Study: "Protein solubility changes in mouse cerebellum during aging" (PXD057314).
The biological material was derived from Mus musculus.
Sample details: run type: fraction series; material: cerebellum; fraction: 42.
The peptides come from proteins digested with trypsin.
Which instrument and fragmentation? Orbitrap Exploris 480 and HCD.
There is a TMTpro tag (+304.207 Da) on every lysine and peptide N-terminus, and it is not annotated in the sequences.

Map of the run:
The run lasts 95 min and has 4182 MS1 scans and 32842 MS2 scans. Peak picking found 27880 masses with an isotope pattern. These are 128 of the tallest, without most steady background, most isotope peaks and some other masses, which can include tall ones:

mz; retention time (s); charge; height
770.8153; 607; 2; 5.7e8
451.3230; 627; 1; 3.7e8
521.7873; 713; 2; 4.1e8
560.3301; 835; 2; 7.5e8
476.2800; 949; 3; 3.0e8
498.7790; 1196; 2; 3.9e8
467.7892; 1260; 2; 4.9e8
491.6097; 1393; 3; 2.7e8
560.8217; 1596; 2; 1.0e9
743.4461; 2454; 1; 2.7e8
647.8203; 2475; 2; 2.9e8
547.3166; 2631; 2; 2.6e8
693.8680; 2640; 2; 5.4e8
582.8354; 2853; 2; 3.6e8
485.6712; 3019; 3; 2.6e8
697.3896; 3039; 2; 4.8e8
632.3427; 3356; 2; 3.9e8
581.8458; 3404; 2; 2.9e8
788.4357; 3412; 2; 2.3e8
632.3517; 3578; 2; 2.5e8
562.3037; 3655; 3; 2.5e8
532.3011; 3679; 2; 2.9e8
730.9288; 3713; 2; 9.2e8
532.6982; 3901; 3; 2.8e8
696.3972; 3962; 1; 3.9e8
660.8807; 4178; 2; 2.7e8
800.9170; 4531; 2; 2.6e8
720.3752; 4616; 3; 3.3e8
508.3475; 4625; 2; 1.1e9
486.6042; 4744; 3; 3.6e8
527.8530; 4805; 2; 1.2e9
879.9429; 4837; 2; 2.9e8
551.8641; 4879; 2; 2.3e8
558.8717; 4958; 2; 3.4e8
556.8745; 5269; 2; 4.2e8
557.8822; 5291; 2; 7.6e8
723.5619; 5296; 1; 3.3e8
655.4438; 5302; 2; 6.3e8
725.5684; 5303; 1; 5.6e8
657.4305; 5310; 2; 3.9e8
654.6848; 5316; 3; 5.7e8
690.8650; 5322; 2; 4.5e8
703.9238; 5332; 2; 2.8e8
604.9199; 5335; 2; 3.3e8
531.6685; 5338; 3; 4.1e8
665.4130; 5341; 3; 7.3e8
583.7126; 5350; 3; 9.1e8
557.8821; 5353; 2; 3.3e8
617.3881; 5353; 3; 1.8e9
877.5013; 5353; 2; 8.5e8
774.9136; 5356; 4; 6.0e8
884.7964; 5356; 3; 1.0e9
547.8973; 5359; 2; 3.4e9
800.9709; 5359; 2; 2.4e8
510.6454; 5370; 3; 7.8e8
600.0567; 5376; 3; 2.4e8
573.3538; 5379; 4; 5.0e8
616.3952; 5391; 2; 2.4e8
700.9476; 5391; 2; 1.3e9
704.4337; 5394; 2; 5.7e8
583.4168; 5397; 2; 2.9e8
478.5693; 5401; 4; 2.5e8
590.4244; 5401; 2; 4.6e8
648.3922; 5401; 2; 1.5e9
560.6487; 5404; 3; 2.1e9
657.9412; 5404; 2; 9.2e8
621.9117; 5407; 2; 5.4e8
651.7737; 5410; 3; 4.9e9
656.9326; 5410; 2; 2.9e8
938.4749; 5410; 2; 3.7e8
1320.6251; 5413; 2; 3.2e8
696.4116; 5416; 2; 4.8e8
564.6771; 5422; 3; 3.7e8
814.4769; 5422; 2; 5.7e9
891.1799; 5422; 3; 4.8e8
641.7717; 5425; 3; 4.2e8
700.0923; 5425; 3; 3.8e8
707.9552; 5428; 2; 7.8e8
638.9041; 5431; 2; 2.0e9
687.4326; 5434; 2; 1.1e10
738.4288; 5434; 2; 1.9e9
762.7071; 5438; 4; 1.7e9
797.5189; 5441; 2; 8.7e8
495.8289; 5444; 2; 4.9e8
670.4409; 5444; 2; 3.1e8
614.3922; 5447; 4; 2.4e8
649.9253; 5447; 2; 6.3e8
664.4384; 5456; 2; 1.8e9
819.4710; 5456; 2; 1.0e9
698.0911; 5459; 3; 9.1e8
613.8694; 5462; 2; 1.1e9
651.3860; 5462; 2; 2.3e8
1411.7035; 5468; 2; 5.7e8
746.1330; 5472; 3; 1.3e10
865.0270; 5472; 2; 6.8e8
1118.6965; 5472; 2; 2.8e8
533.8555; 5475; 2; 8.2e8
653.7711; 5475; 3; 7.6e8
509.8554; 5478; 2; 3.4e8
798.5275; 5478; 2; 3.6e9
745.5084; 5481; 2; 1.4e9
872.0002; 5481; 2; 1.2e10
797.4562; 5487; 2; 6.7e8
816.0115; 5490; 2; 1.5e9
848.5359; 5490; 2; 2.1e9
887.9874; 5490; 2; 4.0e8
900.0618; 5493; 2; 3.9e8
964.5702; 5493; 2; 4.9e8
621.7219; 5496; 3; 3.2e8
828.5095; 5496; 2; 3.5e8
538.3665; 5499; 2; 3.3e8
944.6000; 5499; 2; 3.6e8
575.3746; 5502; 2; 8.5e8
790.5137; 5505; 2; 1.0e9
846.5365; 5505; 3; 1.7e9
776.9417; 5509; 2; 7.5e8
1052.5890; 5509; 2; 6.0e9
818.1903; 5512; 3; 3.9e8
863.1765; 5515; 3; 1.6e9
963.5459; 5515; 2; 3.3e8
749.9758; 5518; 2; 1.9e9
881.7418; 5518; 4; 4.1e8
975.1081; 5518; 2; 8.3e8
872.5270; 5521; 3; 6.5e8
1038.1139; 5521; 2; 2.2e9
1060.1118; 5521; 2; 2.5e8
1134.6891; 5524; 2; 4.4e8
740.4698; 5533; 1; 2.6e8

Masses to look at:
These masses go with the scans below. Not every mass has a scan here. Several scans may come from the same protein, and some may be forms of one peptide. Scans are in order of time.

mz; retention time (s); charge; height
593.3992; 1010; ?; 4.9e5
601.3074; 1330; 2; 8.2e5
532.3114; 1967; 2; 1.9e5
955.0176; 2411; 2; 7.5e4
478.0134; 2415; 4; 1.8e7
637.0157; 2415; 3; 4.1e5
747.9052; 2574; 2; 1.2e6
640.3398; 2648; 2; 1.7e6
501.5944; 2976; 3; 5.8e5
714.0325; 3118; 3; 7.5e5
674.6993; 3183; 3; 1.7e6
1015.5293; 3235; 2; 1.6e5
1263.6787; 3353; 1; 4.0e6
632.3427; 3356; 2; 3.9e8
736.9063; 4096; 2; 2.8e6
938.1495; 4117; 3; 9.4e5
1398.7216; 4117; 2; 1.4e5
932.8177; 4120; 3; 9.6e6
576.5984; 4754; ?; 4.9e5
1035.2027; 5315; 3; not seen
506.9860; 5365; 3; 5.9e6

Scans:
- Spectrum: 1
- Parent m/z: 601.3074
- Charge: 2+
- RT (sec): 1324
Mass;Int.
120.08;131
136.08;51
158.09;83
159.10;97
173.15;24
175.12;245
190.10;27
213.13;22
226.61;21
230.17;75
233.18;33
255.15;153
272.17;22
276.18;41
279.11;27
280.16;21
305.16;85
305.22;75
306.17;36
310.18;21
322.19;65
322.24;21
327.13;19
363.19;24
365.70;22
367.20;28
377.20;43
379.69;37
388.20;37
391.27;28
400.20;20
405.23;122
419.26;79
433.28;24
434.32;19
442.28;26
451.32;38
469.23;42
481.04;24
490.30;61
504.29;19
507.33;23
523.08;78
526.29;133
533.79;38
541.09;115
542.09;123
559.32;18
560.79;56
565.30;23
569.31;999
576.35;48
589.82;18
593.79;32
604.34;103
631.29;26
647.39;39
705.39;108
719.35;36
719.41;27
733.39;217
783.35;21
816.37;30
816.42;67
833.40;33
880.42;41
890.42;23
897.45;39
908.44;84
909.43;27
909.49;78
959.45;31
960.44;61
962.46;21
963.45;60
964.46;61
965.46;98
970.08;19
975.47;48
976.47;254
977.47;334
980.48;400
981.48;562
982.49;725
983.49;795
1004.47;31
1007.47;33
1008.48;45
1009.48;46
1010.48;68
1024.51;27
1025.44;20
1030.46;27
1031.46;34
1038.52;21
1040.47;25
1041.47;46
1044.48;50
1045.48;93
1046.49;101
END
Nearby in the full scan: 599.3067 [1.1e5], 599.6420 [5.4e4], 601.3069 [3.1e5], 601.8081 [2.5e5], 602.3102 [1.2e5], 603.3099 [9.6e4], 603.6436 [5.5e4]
Candidate: NANEM(+15.99)FR
Probability correct: 90%
From: Cytoplasmic dynein 1 heavy chain 1 (Dync1h1, Q9JHU4)
Fragment ions:
  175.12 y1+
  322.19 y2+
  469.23 y3+
  783.35 y6+
  419.26 b1+
  490.30 b2+
  604.34 b3+
  733.39 b4+
  880.42 b5+
  158.09 y1-NH3+
  305.16 y2-NH3+
  405.23 y3-CH4SO+
  719.35 y6-CH4SO+
  816.42 b5-CH4SO+
  1009.48 b6-H2O+
  391.27 a1+
  576.35 a3+
  705.39 a4+
  569.31 p-CH4SO++
  120.08 F immonium
  305.22 tag ion

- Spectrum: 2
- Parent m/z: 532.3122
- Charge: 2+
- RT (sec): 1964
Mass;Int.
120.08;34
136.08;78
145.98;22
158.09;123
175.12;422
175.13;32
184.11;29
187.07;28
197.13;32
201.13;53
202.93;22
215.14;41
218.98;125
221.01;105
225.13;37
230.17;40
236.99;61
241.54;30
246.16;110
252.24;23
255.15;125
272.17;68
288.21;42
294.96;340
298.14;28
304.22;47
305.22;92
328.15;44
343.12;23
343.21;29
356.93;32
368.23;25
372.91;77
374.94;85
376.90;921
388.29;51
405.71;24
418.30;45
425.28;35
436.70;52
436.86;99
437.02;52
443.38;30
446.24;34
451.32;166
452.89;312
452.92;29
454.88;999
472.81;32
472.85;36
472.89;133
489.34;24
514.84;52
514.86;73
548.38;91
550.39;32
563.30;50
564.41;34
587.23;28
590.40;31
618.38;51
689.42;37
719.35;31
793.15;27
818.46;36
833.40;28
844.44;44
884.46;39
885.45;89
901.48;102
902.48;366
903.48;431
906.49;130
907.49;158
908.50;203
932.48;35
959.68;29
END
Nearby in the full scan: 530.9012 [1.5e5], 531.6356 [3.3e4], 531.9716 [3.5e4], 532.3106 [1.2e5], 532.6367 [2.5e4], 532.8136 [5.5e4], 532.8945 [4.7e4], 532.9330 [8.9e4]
Candidate: LAEAEAR
Probability correct: 90%
From: Latent-transforming growth factor beta-binding protein 2 (Ltbp2, O08999) (or a close relative)
Fragment ions:
  175.12 y1+
  246.16 y2+
  446.24 y4+
  418.30 b1+
  489.34 b2+
  618.38 b3+
  689.42 b4+
  818.46 b5+
  158.09 y1-NH3+
  305.22 tag ion

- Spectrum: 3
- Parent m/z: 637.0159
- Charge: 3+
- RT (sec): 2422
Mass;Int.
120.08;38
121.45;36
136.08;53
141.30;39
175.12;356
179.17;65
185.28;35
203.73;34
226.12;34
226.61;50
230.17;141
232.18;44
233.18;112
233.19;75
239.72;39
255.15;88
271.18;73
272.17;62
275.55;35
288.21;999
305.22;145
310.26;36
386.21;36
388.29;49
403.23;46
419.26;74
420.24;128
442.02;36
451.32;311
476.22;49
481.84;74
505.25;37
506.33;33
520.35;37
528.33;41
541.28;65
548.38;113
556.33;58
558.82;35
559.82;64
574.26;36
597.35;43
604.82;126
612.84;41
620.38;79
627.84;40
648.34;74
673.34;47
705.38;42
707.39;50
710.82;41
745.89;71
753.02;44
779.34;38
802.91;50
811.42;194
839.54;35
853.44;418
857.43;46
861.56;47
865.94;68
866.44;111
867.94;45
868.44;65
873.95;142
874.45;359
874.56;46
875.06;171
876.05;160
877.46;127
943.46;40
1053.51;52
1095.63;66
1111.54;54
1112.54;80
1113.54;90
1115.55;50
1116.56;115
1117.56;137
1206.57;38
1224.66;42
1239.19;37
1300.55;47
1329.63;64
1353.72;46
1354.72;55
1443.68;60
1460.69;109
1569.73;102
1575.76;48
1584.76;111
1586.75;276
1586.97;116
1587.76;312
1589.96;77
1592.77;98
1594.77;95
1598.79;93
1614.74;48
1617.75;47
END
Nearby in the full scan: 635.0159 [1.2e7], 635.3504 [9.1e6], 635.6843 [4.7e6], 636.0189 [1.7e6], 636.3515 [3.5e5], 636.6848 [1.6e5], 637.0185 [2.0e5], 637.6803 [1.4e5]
Candidate: NHEEEMKDLR
Probability correct: 99%
From: Keratin, type I cytoskeletal 10 (KRT10, P13645, Homo sapiens) (or a close relative), a common contaminant
Fragment ions:
  175.12 y1+
  288.21 y2+
  403.23 y3+
  1095.63 y6+
  1224.66 y7+
  612.84 y7++
  1353.72 y8+
  745.89 y9++
  419.26 b1+
  556.33 b2+
  943.46 b5+
  811.42 b8++
  271.18 y2-NH3+
  386.21 y3-NH3+
  802.91 b8-NH3++
  528.33 a2+
  305.22 tag ion
  1354.72 y8+ iso1

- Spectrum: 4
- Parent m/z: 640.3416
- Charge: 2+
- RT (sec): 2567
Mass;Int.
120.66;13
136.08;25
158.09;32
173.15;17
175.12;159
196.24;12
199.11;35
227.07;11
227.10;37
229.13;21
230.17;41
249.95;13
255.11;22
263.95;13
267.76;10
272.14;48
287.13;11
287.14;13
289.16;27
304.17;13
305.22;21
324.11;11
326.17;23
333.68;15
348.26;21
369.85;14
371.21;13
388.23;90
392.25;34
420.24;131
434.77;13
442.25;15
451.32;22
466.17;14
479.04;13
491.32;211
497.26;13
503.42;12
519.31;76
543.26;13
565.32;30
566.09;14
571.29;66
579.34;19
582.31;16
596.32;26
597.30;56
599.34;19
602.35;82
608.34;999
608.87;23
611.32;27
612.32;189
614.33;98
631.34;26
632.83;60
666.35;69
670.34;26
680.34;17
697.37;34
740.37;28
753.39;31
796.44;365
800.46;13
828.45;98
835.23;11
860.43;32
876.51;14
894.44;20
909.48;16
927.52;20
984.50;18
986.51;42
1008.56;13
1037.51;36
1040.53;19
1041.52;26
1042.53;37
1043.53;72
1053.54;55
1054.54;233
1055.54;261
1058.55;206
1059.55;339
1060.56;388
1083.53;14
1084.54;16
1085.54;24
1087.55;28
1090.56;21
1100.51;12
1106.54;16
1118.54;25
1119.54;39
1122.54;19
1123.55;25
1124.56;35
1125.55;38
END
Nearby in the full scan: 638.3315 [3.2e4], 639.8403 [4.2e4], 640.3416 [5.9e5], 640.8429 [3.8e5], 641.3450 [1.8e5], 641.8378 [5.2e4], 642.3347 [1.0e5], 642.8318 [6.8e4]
Candidate: DVM(+15.99)PEVNR
Probability correct: 99%
From: Glucose-6-phosphate isomerase (Gpi, P06745)
Fragment ions:
  175.12 y1+
  289.16 y2+
  388.23 y3+
  614.33 y5+
  860.43 y7+
  420.24 b1+
  519.31 b2+
  666.35 b3+
  158.09 y1-NH3+
  272.14 y2-NH3+
  371.21 y3-NH3+
  596.32 y5-H2O+
  597.30 y5-NH3+
  697.37 y6-CH4SO+
  796.44 y7-CH4SO+
  602.35 b3-CH4SO+
  828.45 b5-CH4SO+
  927.52 b6-CH4SO+
  1087.55 b7-H2O+
  392.25 a1+
  491.32 a2+
  608.34 p-CH4SO++
  631.34 p-H2O++
  305.22 tag ion

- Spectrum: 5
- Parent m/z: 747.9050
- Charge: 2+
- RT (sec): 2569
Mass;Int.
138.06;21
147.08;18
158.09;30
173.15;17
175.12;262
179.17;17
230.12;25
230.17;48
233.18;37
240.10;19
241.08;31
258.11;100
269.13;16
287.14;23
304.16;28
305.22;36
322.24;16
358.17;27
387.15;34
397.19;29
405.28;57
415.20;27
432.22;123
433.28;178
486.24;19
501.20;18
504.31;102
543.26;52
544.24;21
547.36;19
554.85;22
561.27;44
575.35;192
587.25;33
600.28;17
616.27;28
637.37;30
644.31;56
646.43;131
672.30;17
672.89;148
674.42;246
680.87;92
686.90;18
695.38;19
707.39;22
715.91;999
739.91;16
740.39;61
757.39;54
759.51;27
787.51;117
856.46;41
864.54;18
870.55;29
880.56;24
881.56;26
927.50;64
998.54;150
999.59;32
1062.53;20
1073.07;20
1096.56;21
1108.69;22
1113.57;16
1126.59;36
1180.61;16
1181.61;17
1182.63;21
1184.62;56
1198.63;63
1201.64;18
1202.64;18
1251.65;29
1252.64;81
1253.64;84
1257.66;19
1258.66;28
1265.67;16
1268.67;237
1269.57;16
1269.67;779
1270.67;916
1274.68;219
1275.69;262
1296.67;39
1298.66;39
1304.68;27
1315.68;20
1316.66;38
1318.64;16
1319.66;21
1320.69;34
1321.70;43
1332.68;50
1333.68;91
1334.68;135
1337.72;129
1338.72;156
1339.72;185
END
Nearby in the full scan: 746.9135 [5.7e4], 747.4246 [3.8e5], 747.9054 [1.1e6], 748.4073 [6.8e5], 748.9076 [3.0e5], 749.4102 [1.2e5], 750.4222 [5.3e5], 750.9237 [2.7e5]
Candidate: QAAVLM(+15.99)EQER
Probability correct: 99%
From: Splicing factor 3B subunit 2 (Sf3b2, Q3UJB0)
Fragment ions:
  175.12 y1+
  304.16 y2+
  432.22 y3+
  561.27 y4+
  1062.53 y9+
  433.28 b1+
  504.31 b2+
  575.35 b3+
  674.42 b4+
  787.51 b5+
  1320.69 b9+
  158.09 y1-NH3+
  287.14 y2-NH3+
  415.20 y3-NH3+
  543.26 y4-H2O+
  544.24 y4-NH3+
  644.31 y5-CH4SO+
  757.39 y6-CH4SO+
  856.46 y7-CH4SO+
  927.50 y8-CH4SO+
  998.54 y9-CH4SO+
  870.55 b6-CH4SO+
  999.59 b7-CH4SO+
  405.28 a1+
  547.36 a3+
  646.43 a4+
  759.51 a5+
  715.91 p-CH4SO++
  305.22 tag ion
  1321.70 b9+ iso1

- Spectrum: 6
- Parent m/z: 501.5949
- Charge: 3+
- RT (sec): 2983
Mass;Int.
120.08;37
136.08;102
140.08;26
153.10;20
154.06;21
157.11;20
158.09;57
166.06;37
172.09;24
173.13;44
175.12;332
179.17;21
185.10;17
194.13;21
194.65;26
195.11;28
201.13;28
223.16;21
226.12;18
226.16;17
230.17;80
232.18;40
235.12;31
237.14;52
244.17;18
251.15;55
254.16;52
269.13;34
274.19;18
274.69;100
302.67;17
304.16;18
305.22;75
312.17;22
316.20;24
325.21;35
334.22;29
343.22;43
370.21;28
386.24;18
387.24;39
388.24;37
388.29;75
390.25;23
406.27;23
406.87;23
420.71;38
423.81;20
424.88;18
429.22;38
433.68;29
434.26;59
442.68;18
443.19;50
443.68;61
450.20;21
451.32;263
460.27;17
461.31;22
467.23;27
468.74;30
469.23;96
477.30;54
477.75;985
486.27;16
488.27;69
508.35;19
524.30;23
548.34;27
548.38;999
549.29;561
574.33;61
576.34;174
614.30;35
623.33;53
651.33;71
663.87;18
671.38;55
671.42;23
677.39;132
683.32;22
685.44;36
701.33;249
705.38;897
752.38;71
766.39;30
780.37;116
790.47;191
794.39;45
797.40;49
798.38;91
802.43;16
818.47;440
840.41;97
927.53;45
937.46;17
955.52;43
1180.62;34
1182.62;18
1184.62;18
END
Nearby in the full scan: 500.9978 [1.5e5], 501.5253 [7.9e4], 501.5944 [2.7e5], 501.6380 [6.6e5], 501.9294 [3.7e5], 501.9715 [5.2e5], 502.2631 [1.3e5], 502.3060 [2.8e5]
Candidate: EDPRSFYER
Probability correct: 99%
From: Cytoplasmic dynein 1 heavy chain 1 (Dync1h1, Q9JHU4)
Fragment ions:
  175.12 y1+
  304.16 y2+
  467.23 y3+
  614.30 y4+
  701.33 y5+
  429.22 y6++
  477.75 y7++
  434.26 b1+
  549.29 b2+
  157.11 y1-H2O+
  158.09 y1-NH3+
  450.20 y3-NH3+
  683.32 y5-H2O+
  840.41 y6-NH3+
  420.71 y6-NH3++
  937.46 y7-NH3+
  468.74 y7-H2O++
  469.23 y7-NH3++
  406.27 a1+
  488.27 int(PRSF)
  651.33 int(PRSFY)
  780.37 int(PRSFYE)
  120.08 F immonium
  136.08 Y immonium
  305.22 tag ion

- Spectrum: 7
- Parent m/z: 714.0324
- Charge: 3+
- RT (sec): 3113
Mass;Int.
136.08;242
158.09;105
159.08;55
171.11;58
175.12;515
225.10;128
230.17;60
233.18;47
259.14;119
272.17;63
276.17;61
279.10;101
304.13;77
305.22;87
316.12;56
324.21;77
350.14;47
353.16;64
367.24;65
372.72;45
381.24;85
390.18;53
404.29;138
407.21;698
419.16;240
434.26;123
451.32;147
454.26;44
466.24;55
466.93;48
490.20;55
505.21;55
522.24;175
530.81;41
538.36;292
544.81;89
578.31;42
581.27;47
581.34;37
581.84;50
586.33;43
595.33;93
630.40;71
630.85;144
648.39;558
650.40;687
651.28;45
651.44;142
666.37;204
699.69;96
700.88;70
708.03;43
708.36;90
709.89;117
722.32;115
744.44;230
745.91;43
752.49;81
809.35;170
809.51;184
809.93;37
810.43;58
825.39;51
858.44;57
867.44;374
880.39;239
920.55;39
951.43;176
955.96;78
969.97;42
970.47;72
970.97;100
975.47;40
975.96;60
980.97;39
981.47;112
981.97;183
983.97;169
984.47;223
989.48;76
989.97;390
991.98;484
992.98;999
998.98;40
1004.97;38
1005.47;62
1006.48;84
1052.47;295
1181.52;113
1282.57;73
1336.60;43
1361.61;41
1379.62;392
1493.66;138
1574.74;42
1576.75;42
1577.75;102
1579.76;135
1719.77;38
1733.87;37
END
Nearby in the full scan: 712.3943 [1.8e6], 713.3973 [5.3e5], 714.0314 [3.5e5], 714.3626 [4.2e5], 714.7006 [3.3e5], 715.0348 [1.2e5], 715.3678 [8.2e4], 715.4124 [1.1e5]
Candidate: VSRNPTETAASAEDMTR
Probability correct: 99%
From: SH3 domain-binding protein 1 (Sh3bp1, P55194)
Fragment ions:
  175.12 y1+
  276.17 y2+
  407.21 y3+
  522.24 y4+
  651.28 y5+
  722.32 y6+
  809.35 y7+
  880.39 y8+
  951.43 y9+
  1052.47 y10+
  1181.52 y11+
  1282.57 y12+
  1379.62 y13+
  1493.66 y14+
  825.39 y15++
  404.29 b1+
  324.21 b3++
  381.24 b4++
  544.81 b7++
  595.33 b8++
  630.85 b9++
  666.37 b10++
  709.89 b11++
  809.93 b13++
  1733.87 b14+
  867.44 b14++
  158.09 y1-NH3+
  259.14 y2-NH3+
  390.18 y3-NH3+
  505.21 y4-NH3+
  1361.61 y13-H2O+
  1719.77 y16-NH3+
  630.40 b3-NH3+
  744.44 b4-NH3+
  372.72 b4-NH3++
  586.33 b8-H2O++
  700.88 b11-H2O++
  858.44 b14-H2O++
  708.03 p-H2O+++
  708.36 p-NH3+++
  159.08 int(AS)
  316.12 int(AED)
  305.22 tag ion
  810.43 b13++ iso1

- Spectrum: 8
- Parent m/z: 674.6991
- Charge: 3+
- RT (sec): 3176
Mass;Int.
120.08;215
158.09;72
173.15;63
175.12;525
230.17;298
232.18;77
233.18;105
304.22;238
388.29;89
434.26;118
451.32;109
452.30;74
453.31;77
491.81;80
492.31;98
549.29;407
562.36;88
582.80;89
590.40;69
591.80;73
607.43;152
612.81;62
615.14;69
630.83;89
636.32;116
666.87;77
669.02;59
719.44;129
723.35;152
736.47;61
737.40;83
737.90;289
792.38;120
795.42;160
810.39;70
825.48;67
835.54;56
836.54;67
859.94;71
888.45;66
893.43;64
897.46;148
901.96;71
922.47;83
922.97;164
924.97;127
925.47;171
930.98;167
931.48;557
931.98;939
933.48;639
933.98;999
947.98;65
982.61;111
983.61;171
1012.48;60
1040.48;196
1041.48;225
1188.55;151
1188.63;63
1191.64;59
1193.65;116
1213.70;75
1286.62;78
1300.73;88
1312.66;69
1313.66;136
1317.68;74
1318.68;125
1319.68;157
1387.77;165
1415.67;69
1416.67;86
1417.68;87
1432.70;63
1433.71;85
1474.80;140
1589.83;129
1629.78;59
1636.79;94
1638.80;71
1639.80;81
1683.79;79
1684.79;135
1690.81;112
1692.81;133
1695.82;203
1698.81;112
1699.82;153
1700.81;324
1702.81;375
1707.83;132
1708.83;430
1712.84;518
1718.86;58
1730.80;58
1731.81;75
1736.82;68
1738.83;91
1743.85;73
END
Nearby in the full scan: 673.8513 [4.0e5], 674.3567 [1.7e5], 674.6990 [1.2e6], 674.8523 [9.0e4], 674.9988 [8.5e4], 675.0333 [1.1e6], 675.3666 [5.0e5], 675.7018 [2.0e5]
Candidate: EDSSSTEFVEKR
Probability correct: 99%
From: Sorting nexin-2 (Snx2, Q9CWK8)
Fragment ions:
  175.12 y1+
  607.43 y2+
  304.22 y2++
  736.47 y3+
  835.54 y4+
  982.61 y5+
  491.81 y5++
  737.40 y10++
  434.26 b1+
  549.29 b2+
  636.32 b3+
  723.35 b4+
  810.39 b5+
  1040.48 b7+
  1286.62 b9+
  1415.67 b10+
  158.09 y1-NH3+
  590.40 y2-NH3+
  719.44 y3-NH3+
  792.38 b5-H2O+
  893.43 b6-H2O+
  1012.48 a7+
  669.02 p-NH3+++
  120.08 F immonium
  492.31 y5++ iso1
  1041.48 b7+ iso1
  1416.67 b10+ iso1

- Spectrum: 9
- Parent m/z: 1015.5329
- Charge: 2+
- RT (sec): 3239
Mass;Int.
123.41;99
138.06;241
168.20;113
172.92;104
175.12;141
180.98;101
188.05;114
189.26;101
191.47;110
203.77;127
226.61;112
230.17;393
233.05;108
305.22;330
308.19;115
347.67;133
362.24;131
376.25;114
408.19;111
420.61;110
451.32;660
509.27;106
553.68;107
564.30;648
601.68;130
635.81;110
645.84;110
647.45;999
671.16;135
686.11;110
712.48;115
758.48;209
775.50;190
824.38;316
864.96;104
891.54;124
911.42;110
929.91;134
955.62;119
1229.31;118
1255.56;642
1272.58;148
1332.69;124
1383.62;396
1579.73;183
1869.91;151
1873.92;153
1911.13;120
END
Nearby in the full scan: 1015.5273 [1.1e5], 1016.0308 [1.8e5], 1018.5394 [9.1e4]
Candidate: GSDMESTQDQPVK
Probability correct: 99%
From: Glycylpeptide N-tetradecanoyltransferase 1 (Nmt1, O70310)
Fragment ions:
  451.32 y1+
  647.45 y3+
  775.50 y4+
  362.24 b1+
  564.30 b3+
  824.38 b5+
  911.42 b6+
  1255.56 b9+
  1383.62 b10+
  1579.73 b12+
  758.48 y4-NH3+
  305.22 tag ion

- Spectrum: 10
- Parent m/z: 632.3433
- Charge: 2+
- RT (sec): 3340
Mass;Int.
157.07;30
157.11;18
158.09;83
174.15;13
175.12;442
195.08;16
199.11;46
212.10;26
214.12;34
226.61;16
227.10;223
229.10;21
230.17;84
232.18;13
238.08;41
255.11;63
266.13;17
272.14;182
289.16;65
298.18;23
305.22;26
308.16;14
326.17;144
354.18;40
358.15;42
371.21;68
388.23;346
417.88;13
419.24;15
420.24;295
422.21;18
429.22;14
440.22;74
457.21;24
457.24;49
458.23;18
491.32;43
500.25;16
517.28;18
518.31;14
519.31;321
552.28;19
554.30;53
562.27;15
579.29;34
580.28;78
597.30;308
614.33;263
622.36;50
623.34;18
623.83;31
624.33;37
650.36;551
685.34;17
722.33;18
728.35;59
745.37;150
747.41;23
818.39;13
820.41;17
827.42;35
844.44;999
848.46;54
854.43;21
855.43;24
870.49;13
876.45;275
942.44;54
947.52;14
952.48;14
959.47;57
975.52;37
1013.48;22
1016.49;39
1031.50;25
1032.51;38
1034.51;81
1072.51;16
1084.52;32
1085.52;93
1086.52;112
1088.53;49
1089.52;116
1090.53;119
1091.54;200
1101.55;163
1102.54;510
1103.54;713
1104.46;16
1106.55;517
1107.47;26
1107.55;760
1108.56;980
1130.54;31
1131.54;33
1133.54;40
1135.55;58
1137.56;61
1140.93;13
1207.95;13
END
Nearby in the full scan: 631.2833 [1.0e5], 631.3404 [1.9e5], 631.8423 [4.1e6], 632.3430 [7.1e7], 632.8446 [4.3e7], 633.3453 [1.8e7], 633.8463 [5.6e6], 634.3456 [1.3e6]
Compared with scan 4, the neutral mass is about 16.00 Da lighter. Shared peaks include that scan's b1+, b2+, y1+, y2+, y3+ and y5+. Moved by the same mass: that scan's b3+ to 650.36, y7+ to 844.44.
Candidate: DVMPEVNR
Probability correct: 99%
From: Glucose-6-phosphate isomerase (Gpi, P06745)
Fragment ions:
  175.12 y1+
  289.16 y2+
  388.23 y3+
  517.28 y4+
  614.33 y5+
  745.37 y6+
  844.44 y7+
  420.24 b1+
  519.31 b2+
  650.36 b3+
  747.41 b4+
  876.45 b5+
  975.52 b6+
  157.11 y1-H2O+
  158.09 y1-NH3+
  272.14 y2-NH3+
  371.21 y3-NH3+
  500.25 y4-NH3+
  597.30 y5-NH3+
  728.35 y6-NH3+
  827.42 y7-NH3+
  491.32 a2+
  622.36 a3+
  848.46 a5+
  947.52 a6+
  623.34 p-H2O++
  623.83 p-NH3++
  199.11 int(PE-CO)
  214.12 int(VN)
  227.10 int(PE)
  229.10 int(MP)
  308.16 int(PEV-H2O)
  326.17 int(PEV)
  358.15 int(MPE)
  440.22 int(PEVN)
  457.21 int(VMPE)
  305.22 tag ion
  624.33 p-NH3++ iso1

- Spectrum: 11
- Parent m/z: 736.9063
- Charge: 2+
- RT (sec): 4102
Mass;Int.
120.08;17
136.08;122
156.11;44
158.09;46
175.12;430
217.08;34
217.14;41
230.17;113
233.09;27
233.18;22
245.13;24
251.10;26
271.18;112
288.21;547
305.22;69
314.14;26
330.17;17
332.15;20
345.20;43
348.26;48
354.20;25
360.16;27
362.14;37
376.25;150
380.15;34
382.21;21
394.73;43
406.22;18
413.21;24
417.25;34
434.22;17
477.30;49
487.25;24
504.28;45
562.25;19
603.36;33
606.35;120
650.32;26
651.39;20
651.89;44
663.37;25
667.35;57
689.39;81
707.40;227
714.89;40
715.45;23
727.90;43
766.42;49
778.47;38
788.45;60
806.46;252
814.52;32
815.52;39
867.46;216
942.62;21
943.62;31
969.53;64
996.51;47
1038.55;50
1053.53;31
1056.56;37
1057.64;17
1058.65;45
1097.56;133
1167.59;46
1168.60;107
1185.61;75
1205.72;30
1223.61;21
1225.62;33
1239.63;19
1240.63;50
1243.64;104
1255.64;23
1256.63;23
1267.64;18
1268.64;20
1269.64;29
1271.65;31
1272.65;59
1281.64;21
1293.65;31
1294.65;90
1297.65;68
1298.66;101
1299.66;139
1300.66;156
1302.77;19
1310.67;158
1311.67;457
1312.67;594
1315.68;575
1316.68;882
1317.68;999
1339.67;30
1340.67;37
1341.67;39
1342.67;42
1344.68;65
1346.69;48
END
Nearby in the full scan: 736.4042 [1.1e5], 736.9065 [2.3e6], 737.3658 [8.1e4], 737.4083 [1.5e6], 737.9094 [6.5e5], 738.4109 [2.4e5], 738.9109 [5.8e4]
Candidate: ATETVYSEIR
Probability correct: 99%
From: Platelet endothelial cell adhesion molecule (Pecam1, Q08481)
Fragment ions:
  175.12 y1+
  288.21 y2+
  417.25 y3+
  504.28 y4+
  667.35 y5+
  766.42 y6+
  867.46 y7+
  996.51 y8+
  1097.56 y9+
  376.25 b1+
  477.30 b2+
  606.35 b3+
  707.40 b4+
  806.46 b5+
  969.53 b6+
  1056.56 b7+
  1185.61 b8+
  158.09 y1-NH3+
  271.18 y2-NH3+
  487.25 y4-NH3+
  650.32 y5-NH3+
  689.39 b4-H2O+
  788.45 b5-H2O+
  1038.55 b7-H2O+
  1167.59 b8-H2O+
  348.26 a1+
  778.47 a5+
  727.90 p-H2O++
  314.14 int(TET-H2O)
  330.17 int(ETV)
  332.15 int(TET)
  362.14 int(YSE-H2O)
  380.15 int(YSE)
  136.08 Y immonium
  305.22 tag ion

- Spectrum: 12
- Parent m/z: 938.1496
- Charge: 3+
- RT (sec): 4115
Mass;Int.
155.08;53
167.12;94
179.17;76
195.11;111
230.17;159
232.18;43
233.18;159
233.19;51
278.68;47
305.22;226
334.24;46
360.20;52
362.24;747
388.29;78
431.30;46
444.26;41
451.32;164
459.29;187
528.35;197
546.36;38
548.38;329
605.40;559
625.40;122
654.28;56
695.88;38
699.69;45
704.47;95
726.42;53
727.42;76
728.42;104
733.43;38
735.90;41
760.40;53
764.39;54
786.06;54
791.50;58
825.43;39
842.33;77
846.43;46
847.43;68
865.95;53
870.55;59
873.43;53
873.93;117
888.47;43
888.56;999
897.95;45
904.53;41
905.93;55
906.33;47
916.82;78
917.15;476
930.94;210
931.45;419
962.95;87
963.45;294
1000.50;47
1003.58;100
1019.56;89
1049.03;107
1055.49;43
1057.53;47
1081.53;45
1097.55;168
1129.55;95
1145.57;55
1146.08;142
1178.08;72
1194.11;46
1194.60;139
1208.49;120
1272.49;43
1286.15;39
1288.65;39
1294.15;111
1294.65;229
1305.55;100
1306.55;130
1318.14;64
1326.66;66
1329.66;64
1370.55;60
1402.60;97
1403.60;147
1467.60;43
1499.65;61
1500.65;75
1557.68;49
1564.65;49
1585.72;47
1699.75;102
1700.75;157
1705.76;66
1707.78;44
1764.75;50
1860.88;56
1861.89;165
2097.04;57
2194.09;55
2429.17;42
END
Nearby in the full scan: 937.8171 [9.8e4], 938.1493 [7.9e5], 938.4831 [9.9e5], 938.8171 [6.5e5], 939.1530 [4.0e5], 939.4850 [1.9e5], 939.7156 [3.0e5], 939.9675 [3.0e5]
Candidate: GPPPPPGDENREM(+15.99)DDPSVGPK
Probability correct: 99%
From: Splicing factor 3B subunit 2 (Sf3b2, Q3UJB0)
Fragment ions:
  451.32 y1+
  548.38 y2+
  605.40 y3+
  704.47 y4+
  791.50 y5+
  888.56 y6+
  1003.58 y7+
  362.24 b1+
  459.29 b2+
  904.53 b7+
  1019.56 b8+
  962.95 b15++
  870.55 y6-H2O+
  1860.88 b15-CH4SO+
  334.24 a1+
  431.30 a2+
  528.35 a3+
  916.82 p-CH4SO+++
  305.22 tag ion

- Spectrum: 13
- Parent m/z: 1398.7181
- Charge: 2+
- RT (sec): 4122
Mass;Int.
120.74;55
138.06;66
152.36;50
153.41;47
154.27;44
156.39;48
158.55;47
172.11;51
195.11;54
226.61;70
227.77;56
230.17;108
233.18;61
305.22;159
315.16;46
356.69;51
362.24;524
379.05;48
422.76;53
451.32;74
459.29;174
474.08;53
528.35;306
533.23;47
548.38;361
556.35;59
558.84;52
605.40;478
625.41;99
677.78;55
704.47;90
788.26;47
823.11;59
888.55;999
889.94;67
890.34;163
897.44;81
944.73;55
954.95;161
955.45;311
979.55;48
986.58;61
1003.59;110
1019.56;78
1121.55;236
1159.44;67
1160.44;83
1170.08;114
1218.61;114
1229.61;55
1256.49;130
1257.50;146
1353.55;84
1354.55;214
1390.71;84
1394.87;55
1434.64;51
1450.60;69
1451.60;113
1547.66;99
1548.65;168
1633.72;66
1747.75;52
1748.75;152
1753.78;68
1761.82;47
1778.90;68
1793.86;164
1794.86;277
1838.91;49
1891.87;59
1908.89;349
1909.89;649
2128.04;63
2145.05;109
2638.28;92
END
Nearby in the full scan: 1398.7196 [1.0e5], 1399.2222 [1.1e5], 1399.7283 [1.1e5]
Against scan 12, the neutral mass is about 16.01 Da lighter. Recurring here: scan 12's b2+, b8+, y1+, y2+, y3+, y4+, y6+ and y7+. Shifted by that mass, divided by the ion's charge: scan 12's b15++ to 954.95.
Candidate: GPPPPPGDENREMDDPSVGPK
Probability correct: 99%
From: Splicing factor 3B subunit 2 (Sf3b2, Q3UJB0)
Fragment ions:
  451.32 y1+
  548.38 y2+
  605.40 y3+
  704.47 y4+
  888.55 y6+
  1003.59 y7+
  362.24 b1+
  459.29 b2+
  556.35 b3+
  1019.56 b8+
  1793.86 b14+
  897.44 b14++
  1908.89 b15+
  954.95 b15++
  1891.87 b15-NH3+
  528.35 a3+
  195.11 int(PP)
  305.22 tag ion
  955.45 b15++ iso1
  1794.86 b14+ iso1
  1909.89 b15+ iso1

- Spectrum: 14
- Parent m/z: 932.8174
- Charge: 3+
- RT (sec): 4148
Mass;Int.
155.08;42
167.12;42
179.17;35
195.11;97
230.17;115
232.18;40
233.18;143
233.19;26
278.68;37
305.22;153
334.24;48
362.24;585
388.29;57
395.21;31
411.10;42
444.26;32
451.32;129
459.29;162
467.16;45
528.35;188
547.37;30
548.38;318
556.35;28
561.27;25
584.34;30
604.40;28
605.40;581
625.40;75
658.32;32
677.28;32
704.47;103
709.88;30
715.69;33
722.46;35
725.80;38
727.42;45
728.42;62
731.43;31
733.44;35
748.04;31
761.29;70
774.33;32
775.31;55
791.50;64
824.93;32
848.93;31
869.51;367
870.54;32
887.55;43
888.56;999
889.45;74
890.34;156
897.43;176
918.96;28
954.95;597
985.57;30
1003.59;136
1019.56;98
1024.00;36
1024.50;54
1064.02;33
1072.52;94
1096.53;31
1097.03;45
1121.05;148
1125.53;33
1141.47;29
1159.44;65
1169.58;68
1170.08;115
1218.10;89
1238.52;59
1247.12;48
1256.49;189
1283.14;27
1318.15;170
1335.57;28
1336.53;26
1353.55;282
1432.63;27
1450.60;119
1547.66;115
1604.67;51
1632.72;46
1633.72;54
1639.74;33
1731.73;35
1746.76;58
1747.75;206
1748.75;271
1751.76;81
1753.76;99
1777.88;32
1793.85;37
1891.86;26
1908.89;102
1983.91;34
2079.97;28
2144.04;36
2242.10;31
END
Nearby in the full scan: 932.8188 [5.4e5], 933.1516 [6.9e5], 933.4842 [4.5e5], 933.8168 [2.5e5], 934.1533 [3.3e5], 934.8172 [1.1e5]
Same neutral mass as scan 13, in a different charge state and at about the same time. The peaks in common include that scan's b15+, b15++, y1+, y2+, y3+, y4+, y6+ and y7+.
Candidate: GPPPPPGDENREMDDPSVGPK
Probability correct: 99%
From: Splicing factor 3B subunit 2 (Sf3b2, Q3UJB0)
Fragment ions:
  451.32 y1+
  548.38 y2+
  605.40 y3+
  704.47 y4+
  791.50 y5+
  888.56 y6+
  1003.59 y7+
  824.93 y12++
  1777.88 y13+
  889.45 y13++
  1024.00 y16++
  2144.04 y17+
  1072.52 y17++
  1121.05 y18++
  1169.58 y19++
  1218.10 y20++
  362.24 b1+
  459.29 b2+
  556.35 b3+
  1019.56 b8+
  709.88 b11++
  1793.85 b14+
  897.43 b14++
  1908.89 b15+
  954.95 b15++
  1096.53 b18++
  870.54 y6-H2O+
  985.57 y7-H2O+
  1064.02 y17-NH3++
  1891.86 b15-NH3+
  334.24 a1+
  528.35 a3+
  155.08 int(PG)
  167.12 int(PP-CO)
  195.11 int(PP)
  561.27 int(PPPPGD)
  305.22 tag ion
  1024.50 y16++ iso1
  1097.03 b18++ iso1
  1170.08 y19++ iso1

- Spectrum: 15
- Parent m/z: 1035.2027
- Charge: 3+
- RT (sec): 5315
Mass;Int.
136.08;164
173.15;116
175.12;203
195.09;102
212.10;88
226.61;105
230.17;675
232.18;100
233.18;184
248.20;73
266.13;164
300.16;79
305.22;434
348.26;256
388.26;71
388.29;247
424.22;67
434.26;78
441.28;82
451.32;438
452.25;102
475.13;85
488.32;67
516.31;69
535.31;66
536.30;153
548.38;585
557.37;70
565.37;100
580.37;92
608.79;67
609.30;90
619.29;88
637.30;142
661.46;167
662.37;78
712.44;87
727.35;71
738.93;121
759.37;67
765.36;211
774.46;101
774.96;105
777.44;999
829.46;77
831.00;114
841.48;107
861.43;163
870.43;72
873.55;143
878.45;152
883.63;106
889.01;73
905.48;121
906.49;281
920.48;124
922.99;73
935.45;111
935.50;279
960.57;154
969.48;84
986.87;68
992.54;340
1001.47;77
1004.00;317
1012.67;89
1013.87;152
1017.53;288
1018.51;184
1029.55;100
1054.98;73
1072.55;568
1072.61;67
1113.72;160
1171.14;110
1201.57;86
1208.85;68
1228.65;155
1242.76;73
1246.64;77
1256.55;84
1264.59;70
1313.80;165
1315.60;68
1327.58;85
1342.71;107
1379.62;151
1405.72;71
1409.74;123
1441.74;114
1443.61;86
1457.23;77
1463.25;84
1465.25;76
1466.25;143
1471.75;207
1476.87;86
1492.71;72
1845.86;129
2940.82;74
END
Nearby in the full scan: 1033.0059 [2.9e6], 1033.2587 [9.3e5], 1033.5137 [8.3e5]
Candidate: M(+15.99)QM(+15.99)LEDEDDLAYAETEKK
Probability correct: 90%
From: Cytoplasmic dynein 1 heavy chain 1 (Dync1h1, Q9JHU4)
Fragment ions:
  451.32 y1+
  883.63 y2+
  1012.67 y3+
  1113.72 y4+
  557.37 y4++
  1242.76 y5+
  1313.80 y6+
  1476.87 y7+
  738.93 y7++
  774.46 y8++
  831.00 y9++
  452.25 b1+
  727.35 b3+
  969.48 b5+
  1443.61 b9+
  516.31 b2-CH4SO+
  905.48 b5-CH4SO+
  1264.59 b8-CH4SO+
  1013.87 p-CH4SO+++
  136.08 Y immonium
  305.22 tag ion
  774.96 y8++ iso1

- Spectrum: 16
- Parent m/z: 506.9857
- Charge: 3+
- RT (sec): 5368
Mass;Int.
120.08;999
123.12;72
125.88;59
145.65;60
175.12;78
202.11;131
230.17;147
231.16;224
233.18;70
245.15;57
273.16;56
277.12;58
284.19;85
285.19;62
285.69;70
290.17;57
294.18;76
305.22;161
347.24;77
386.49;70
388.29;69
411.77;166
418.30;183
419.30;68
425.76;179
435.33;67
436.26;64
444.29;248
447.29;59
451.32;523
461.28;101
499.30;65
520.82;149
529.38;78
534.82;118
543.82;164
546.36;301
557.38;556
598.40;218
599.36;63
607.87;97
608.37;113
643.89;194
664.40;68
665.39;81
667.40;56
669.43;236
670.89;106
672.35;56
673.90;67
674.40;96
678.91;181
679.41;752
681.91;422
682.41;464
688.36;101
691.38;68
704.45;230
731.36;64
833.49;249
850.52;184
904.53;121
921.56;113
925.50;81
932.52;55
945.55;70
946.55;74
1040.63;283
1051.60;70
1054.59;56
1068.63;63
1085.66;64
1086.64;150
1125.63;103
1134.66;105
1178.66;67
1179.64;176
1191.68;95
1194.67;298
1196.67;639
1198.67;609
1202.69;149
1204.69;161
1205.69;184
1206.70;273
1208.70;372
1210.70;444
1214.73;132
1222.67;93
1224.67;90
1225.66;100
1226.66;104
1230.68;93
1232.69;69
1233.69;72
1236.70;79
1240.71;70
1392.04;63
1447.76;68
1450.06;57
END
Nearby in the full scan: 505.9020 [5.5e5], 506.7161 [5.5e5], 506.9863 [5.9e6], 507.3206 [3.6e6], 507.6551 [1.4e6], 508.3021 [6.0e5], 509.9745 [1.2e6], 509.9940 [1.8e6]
Candidate: RIFEAFK
Probability correct: 98%
From: Splicing factor 3B subunit 2 (Sf3b2, Q3UJB0)
Fragment ions:
  451.32 y1+
  598.40 y2+
  669.43 y3+
  945.55 y5+
  231.16 b1++
  850.52 b4+
  425.76 b4++
  921.56 b5+
  461.28 b5++
  1068.63 b6+
  534.82 b6++
  520.82 y6-H2O++
  557.38 b2-NH3+
  704.45 b3-NH3+
  833.49 b4-NH3+
  904.53 b5-NH3+
  1051.60 b6-NH3+
  1040.63 a6+
  120.08 F immonium
  305.22 tag ion
  946.55 y5+ iso1

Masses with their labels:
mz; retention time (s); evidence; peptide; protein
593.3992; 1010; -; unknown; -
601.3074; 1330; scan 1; NANEM(+15.99)FR; Dync1h1
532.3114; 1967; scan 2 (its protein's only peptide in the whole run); LAEAEAR; Ltbp2 (or a close relative) (rests on one peptide)
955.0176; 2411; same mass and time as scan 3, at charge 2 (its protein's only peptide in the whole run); NHEEEMKDLR; KRT10 of Homo sapiens (or a close relative), a contaminant (rests on one peptide)
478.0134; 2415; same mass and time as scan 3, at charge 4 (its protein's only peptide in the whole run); NHEEEMKDLR; KRT10 of Homo sapiens (or a close relative), a contaminant (rests on one peptide)
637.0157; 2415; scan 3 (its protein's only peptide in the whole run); NHEEEMKDLR; KRT10 of Homo sapiens (or a close relative), a contaminant (rests on one peptide)
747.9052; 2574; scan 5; QAAVLM(+15.99)EQER; Sf3b2
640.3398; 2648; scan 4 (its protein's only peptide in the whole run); DVM(+15.99)PEVNR; Gpi (rests on one peptide)
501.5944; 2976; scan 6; EDPRSFYER; Dync1h1
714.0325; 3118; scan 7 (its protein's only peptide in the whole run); VSRNPTETAASAEDMTR; Sh3bp1 (rests on one peptide)
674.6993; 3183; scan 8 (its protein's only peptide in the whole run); EDSSSTEFVEKR; Snx2 (rests on one peptide)
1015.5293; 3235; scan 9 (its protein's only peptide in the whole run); GSDMESTQDQPVK; Nmt1 (rests on one peptide)
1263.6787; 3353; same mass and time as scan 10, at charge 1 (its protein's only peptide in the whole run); DVMPEVNR; Gpi (rests on one peptide)
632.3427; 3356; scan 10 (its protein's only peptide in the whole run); DVMPEVNR; Gpi (rests on one peptide)
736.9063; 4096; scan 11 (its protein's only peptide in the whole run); ATETVYSEIR; Pecam1 (rests on one peptide)
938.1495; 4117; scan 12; GPPPPPGDENREM(+15.99)DDPSVGPK; Sf3b2
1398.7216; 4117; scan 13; GPPPPPGDENREMDDPSVGPK; Sf3b2
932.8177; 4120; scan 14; GPPPPPGDENREMDDPSVGPK; Sf3b2
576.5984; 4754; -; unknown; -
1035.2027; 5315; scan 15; M(+15.99)QM(+15.99)LEDEDDLAYAETEKK; Dync1h1
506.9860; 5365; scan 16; RIFEAFK; Sf3b2

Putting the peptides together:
- Scans 1, 6 and 15: 3 peptides of Cytoplasmic dynein 1 heavy chain 1 (Dync1h1, Q9JHU4). These scans cover residues 575-581, 4344-4361 and 4628-4636 of its 4644 residues.
- Scans 5, 12, 13, 14 and 16: 3 peptides of Splicing factor 3B subunit 2 (Sf3b2, Q3UJB0). These scans cover residues 166-175, 231-251 and 371-377 of its 878 residues.